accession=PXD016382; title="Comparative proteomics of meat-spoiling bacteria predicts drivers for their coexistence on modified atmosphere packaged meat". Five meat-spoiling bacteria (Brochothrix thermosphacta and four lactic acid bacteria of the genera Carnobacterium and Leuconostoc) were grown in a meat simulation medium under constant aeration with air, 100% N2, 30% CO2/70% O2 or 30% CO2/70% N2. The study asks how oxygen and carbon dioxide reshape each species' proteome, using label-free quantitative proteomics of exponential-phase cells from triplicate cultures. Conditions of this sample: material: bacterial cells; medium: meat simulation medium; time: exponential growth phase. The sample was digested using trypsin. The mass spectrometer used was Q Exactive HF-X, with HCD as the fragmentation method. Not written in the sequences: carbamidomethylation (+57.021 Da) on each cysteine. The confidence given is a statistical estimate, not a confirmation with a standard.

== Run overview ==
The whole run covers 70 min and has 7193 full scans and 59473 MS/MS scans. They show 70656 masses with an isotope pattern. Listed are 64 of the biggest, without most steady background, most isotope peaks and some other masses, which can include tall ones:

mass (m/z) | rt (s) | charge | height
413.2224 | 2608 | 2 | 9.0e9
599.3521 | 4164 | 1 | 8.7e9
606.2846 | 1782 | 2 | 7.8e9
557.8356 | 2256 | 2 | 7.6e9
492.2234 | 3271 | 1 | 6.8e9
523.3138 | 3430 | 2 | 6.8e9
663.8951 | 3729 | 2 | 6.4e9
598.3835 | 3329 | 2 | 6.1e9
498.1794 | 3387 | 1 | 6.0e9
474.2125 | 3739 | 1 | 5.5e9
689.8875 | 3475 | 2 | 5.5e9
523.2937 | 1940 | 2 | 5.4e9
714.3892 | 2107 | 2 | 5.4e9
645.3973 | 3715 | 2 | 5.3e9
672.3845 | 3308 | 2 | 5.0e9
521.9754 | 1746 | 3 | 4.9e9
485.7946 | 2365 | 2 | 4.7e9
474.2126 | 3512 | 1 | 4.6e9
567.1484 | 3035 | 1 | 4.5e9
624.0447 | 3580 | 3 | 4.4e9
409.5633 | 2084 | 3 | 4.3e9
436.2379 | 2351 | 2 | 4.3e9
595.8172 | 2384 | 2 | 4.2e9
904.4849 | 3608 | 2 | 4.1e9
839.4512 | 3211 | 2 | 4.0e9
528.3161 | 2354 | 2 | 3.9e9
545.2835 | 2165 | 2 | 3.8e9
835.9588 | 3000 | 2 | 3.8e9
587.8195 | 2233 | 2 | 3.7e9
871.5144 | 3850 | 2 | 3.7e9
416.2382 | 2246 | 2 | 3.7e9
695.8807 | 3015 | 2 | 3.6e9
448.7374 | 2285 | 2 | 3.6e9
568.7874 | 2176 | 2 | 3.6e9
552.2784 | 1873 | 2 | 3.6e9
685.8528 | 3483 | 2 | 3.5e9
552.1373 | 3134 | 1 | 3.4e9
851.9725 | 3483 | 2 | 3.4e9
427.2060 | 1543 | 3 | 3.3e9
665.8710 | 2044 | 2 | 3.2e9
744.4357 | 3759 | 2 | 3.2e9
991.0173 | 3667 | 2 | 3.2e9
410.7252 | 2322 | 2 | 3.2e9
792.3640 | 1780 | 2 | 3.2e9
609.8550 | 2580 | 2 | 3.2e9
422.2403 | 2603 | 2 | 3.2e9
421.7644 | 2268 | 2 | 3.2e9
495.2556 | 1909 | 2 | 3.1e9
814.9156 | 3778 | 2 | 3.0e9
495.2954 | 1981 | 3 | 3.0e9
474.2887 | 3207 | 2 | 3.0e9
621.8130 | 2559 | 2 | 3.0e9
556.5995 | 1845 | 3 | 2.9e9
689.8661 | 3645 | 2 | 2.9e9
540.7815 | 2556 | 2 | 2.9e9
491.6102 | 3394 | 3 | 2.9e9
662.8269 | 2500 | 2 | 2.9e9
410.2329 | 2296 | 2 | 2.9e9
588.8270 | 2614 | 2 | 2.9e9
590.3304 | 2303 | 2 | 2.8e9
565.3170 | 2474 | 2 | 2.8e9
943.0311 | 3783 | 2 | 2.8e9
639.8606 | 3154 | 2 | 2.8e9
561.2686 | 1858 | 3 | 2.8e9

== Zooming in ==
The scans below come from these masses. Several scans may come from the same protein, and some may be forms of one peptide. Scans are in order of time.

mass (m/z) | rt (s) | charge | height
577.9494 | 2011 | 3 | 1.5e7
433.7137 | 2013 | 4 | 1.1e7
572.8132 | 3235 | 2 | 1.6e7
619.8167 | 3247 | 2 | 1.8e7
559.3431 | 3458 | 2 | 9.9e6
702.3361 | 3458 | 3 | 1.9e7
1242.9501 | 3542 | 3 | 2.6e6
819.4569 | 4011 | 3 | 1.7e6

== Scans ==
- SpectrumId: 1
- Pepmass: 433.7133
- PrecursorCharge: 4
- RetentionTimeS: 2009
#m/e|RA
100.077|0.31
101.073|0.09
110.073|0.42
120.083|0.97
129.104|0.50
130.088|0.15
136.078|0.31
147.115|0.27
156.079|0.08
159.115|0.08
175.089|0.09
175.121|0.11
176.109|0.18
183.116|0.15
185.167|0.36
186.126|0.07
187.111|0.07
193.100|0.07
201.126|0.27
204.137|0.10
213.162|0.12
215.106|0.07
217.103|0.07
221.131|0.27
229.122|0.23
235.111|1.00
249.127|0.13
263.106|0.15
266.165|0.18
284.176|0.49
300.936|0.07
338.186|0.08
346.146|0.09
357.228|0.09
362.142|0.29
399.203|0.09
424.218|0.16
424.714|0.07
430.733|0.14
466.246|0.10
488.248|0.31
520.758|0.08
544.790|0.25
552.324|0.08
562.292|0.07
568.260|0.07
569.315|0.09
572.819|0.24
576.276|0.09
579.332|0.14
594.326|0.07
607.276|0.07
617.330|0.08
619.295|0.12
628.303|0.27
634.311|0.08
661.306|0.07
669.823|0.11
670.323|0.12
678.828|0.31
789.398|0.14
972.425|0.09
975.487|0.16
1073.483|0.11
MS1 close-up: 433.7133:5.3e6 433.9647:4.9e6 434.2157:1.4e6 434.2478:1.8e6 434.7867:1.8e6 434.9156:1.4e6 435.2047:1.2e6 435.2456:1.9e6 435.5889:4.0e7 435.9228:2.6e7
Possible identities:
#1 IDFTSQNHGYAVDHK (very strong)
From: Carbamoyl phosphate synthase small chain (carA, A0A7Z8CX32)
Peak identities:
101.07  Q immonium
110.07  H immonium
120.08  F immonium
129.10  y1-H2O
130.09  y1-NH3
136.08  Y immonium
147.12  y1
201.13  a2
229.12  b2
266.17  y2-H2O
284.18  y2
399.20  y3
520.76  y9^2+
569.32  y5
576.28  y10-NH3^2+
619.30  y11-H2O^2+
628.30  y11^2+
669.82  y12-H2O^2+
670.32  y12-H2O^2+ 13C
678.83  y12^2+
789.40  y7

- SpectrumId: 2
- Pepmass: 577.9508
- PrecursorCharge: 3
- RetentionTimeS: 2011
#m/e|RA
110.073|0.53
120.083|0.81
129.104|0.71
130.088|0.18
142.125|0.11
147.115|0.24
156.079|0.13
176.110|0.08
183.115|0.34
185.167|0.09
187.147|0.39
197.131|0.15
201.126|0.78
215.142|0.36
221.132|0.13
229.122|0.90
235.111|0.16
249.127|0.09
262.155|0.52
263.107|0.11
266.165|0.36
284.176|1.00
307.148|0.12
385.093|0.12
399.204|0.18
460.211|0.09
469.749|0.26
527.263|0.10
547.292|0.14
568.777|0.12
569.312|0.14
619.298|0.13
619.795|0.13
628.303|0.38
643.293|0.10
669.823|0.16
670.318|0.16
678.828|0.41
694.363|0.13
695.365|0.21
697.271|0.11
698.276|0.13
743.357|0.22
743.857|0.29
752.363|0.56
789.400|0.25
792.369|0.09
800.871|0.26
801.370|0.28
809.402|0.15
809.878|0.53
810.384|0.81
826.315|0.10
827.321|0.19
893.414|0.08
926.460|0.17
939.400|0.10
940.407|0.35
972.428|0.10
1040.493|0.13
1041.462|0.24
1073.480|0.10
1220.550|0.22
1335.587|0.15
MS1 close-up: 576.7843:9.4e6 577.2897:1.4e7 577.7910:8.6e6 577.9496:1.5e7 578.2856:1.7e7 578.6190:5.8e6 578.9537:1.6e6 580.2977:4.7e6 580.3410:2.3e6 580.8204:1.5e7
The same neutral mass as scan 1, in a different charge state and at about the same time. Shared peaks include scan 1's b2, y1, y2, y3, y5, y7, y11^2+ and y12^2+.
Possible identities:
#1 IDFTSQNHGYAVDHK (very strong)
From: Carbamoyl phosphate synthase small chain (carA, A0A7Z8CX32)
Peak identities:
110.07  H immonium
120.08  F immonium
129.10  y1-H2O
130.09  y1-NH3
147.12  y1
201.13  a2
221.13  internal FT-CO
229.12  b2
235.11  internal YA
249.13  internal FT
263.11  internal DF
266.17  y2-H2O
284.18  y2
399.20  y3
569.31  y5
619.30  y11-H2O^2+
619.80  y11-NH3^2+
628.30  y11^2+
669.82  y12-H2O^2+
670.32  y12-NH3^2+
678.83  y12^2+
743.36  y13-H2O^2+
743.86  y13-NH3^2+
752.36  y13^2+
789.40  y7
800.87  y14-H2O^2+
801.37  y14-NH3^2+
809.88  y14^2+
810.38  y14^2+ 13C
926.46  y8

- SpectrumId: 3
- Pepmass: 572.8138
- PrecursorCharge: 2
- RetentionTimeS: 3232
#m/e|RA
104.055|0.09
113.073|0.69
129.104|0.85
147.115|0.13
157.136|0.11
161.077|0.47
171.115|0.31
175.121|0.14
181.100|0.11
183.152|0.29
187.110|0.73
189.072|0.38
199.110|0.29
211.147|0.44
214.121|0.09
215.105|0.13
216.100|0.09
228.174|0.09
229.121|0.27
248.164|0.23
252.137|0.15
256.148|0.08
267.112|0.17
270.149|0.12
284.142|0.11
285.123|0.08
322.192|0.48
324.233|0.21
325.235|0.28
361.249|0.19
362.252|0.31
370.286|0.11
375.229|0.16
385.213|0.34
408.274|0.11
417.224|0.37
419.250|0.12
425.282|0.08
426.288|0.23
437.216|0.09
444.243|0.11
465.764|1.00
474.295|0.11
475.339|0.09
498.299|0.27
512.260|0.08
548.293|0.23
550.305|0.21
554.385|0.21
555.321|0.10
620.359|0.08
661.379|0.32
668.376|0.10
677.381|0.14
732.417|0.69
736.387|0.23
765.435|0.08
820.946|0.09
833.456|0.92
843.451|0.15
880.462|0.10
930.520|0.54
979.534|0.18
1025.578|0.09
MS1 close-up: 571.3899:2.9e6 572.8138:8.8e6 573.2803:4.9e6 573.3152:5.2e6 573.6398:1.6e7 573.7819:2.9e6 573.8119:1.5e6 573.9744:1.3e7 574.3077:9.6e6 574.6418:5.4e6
Possible identities:
#1 DVPTALEMIR (very strong)
From: Carbamoyl phosphate synthase small chain (carA, A0A7Z8CX32)
Peak identities:
104.06  M immonium
175.12  y1
187.11  a2
215.11  b2
252.14  internal PTA-H2O
270.15  internal PTA
322.19  y5-H2O^2+
419.25  y3
465.76  y8^2+
548.29  y4
661.38  y5
732.42  y6
930.52  y8

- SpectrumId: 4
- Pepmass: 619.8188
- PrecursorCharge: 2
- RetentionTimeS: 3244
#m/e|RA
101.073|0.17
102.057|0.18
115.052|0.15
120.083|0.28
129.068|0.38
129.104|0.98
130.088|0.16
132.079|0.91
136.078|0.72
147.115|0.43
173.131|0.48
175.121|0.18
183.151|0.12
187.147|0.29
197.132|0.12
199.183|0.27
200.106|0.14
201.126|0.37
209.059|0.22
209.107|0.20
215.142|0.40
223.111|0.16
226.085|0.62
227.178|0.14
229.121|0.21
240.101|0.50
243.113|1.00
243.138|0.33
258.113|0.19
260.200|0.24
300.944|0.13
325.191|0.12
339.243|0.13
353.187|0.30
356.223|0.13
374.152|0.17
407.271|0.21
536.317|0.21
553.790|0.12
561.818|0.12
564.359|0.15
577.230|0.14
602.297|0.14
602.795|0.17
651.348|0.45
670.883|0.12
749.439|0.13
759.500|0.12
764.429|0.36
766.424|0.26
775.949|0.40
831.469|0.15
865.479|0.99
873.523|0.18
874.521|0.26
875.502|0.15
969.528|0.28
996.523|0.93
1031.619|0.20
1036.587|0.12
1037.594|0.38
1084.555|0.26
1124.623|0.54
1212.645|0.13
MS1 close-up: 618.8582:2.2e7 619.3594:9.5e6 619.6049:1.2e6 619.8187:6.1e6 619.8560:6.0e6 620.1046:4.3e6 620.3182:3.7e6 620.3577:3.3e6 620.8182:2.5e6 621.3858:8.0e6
Possible identities:
#1 NQMTLDEFLK (very strong)
From: Carbamoyl phosphate synthase small chain (carA, A0A7Z8CX32)
Peak identities:
101.07  Q immonium
102.06  E immonium
120.08  F immonium
129.10  y1-H2O
130.09  y1-NH3
147.12  y1
226.09  b2-NH3
243.11  b2
260.20  y2
374.15  b3
407.27  y3
536.32  y4
553.79  y9-H2O^2+
651.35  y5
764.43  y6
865.48  y7
996.52  y8

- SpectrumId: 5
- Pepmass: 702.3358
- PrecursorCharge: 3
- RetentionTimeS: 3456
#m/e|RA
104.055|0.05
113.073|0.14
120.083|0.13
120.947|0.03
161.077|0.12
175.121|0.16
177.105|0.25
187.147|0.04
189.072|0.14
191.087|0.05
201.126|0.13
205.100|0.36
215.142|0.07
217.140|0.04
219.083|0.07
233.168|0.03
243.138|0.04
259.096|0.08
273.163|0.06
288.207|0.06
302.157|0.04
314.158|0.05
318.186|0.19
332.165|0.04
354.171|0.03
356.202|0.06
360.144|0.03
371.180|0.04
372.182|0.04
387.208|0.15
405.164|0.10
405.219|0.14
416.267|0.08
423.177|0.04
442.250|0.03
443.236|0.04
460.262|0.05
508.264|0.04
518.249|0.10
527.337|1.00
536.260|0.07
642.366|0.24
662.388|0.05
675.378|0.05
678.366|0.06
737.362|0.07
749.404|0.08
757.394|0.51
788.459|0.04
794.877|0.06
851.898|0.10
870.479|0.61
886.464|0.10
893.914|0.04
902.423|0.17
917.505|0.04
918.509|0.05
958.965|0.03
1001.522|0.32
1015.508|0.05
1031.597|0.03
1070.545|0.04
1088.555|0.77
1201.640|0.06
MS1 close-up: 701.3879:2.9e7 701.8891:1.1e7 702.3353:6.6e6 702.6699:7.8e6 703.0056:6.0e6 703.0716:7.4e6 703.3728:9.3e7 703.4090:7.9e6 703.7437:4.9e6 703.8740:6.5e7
Possible identities:
#1 GMITNDTEDLEHAFDQLR (very strong)
From: a variant or close relative of Carbamoyl phosphate synthase small chain (carA, A0A7Z8CX32)
Peak identities:
104.06  M immonium
120.08  F immonium
161.08  a2
175.12  y1
189.07  b2
288.21  y2
302.16  b3
416.27  y3
678.37  y5
737.36  y12^2+
749.40  y6
794.88  y13^2+
851.90  y14^2+
886.46  y7
893.91  y15-NH3^2+
902.42  y15^2+
958.97  y16^2+
1015.51  y8

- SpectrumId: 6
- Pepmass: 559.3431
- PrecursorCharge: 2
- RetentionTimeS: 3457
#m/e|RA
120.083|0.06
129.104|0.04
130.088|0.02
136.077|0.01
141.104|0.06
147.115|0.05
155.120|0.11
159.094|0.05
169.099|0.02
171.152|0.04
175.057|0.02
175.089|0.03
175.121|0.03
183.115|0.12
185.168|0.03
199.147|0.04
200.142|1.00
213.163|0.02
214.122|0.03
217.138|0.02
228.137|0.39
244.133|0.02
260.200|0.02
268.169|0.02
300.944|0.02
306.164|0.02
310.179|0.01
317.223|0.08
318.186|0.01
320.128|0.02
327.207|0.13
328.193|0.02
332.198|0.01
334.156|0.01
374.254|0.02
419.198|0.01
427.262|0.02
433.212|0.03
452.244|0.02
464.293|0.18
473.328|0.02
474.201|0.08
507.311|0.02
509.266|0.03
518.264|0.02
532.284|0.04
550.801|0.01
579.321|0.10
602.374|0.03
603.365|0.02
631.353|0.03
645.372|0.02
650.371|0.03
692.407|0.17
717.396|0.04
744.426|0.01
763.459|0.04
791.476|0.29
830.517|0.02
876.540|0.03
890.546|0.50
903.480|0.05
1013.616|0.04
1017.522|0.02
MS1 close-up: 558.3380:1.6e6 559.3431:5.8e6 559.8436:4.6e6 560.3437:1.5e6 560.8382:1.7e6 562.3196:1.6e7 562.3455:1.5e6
Possible identities:
#1 NIVVIDFGLK (very strong)
From: Carbamoyl phosphate synthase small chain (carA, A0A7Z8CX32)
Peak identities:
120.08  F immonium
129.10  y1-H2O
130.09  y1-NH3
147.12  y1
171.15  internal VV-CO
185.17  internal IV-CO
199.15  internal VV
200.14  a2
213.16  internal IV
228.14  b2
260.20  y2
310.18  b3-NH3
317.22  y3
318.19  internal FGL
320.13  internal DFG
327.21  b3
328.19  internal VID
427.26  internal VVID
433.21  internal IDFG
464.29  y4
579.32  y5
692.41  y6
791.48  y7
890.55  y8

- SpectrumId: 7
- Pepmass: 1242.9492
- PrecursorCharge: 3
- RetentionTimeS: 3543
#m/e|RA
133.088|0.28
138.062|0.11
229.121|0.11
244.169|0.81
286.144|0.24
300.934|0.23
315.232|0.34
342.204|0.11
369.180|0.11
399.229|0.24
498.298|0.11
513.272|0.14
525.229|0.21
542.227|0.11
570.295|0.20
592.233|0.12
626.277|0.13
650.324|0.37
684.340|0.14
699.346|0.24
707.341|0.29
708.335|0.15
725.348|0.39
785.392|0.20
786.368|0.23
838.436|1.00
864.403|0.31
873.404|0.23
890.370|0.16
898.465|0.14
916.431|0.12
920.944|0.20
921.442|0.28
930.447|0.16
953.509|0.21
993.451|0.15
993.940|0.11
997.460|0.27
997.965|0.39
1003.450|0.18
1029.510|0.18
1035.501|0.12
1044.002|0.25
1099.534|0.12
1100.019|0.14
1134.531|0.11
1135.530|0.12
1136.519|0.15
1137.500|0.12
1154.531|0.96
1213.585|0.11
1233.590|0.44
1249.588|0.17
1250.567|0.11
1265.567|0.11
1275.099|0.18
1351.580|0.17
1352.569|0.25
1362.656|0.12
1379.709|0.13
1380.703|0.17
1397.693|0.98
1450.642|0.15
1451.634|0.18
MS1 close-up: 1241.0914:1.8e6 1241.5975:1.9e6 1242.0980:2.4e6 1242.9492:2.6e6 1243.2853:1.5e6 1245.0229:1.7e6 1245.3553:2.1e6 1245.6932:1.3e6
Possible identities:
#1 NCHLTVLPYDTDSQTILDLQPDGVMLTNGPGDPK picked at isotope +2 (moderate)
#2 NCHLTVLPYDTDSQTILDLQ[Deamidated]PDGVMLTNGPGDPK picked at isotope +1 (very weak)
The 1 Da shift has two readings: isotope or deamidation.
From: Carbamoyl phosphate synthase small chain (carA, A0A7Z8CX32)
Peak identities for the leading candidate:
229.12  internal LD
244.17  y2
342.20  internal ILD
369.18  internal PDGV
513.27  y5
525.23  b4
570.30  y6
592.23  internal PYDTD
626.28  b5
684.34  y7
699.35  y14^2+
707.34  b6-H2O
725.35  b6
785.39  y8
838.44  b7
864.40  b15-H2O^2+
873.40  b15^2+
898.47  y9
920.94  b16-H2O^2+
921.44  b16-NH3^2+
1029.51  y10
1035.50  b18-NH3^2+
1044.00  b18^2+
1213.59  b10
1397.69  y14

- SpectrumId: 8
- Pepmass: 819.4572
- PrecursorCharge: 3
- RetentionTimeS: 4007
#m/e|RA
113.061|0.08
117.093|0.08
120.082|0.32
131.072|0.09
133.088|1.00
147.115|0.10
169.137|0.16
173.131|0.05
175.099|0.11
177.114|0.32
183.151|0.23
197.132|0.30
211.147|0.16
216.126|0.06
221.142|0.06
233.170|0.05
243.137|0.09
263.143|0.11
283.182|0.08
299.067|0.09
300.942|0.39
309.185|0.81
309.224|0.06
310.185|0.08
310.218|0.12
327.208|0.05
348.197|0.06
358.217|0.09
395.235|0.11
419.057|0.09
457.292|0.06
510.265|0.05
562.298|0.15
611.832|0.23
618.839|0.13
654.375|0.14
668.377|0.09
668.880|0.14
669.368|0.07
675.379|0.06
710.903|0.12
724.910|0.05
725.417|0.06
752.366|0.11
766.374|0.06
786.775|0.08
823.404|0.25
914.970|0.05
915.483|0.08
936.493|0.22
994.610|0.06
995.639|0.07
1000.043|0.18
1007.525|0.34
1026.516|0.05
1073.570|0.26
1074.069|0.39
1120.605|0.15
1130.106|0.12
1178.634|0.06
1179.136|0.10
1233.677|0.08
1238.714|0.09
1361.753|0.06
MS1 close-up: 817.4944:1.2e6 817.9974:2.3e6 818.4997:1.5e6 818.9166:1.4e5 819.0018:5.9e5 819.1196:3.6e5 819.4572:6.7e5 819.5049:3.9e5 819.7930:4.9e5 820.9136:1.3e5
Possible identities:
#1 VPIFGICLGHQLIALANGADTFK picked at isotope +1 (very strong)
From: Carbamoyl phosphate synthase small chain (carA, A0A7Z8CX32)
Peak identities:
120.08  F immonium
147.12  y1
169.14  a2
197.13  b2
310.22  b3
358.22  internal PIF
395.24  y3
457.29  b4
510.27  y4
611.83  b11^2+
668.38  b12^2+
668.88  b12^2+ 13C
724.91  b13^2+
725.42  b13^2+ 13C
752.37  y7
823.40  y8
914.97  y17^2+
936.49  y9
1000.04  y19^2+
1007.53  y10
1073.57  y20^2+
1074.07  y20^2+ 13C
1120.61  y11
1130.11  y21^2+
1178.63  y22^2+
1179.14  y22^2+ 13C
1233.68  y12
1361.75  y13

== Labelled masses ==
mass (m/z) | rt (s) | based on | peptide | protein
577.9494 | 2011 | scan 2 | IDFTSQNHGYAVDHK | carA
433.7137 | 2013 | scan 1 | IDFTSQNHGYAVDHK | carA
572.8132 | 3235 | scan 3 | DVPTALEMIR | carA
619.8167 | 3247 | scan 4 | NQMTLDEFLK | carA
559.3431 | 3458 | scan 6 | NIVVIDFGLK | carA
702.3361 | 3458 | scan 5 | GMITNDTEDLEHAFDQLR | a variant or close relative of carA
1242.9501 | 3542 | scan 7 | NCHLTVLPYDTDSQTILDLQPDGVMLTNGPGDPK picked at isotope +2 (uncertain) | carA
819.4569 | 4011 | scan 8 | VPIFGICLGHQLIALANGADTFK picked at isotope +1 | carA

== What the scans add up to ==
- Scans 1, 2, 3, 4, 5, 6, 7 and 8: 7 peptides of Carbamoyl phosphate synthase small chain (carA, A0A7Z8CX32) or of its close relatives.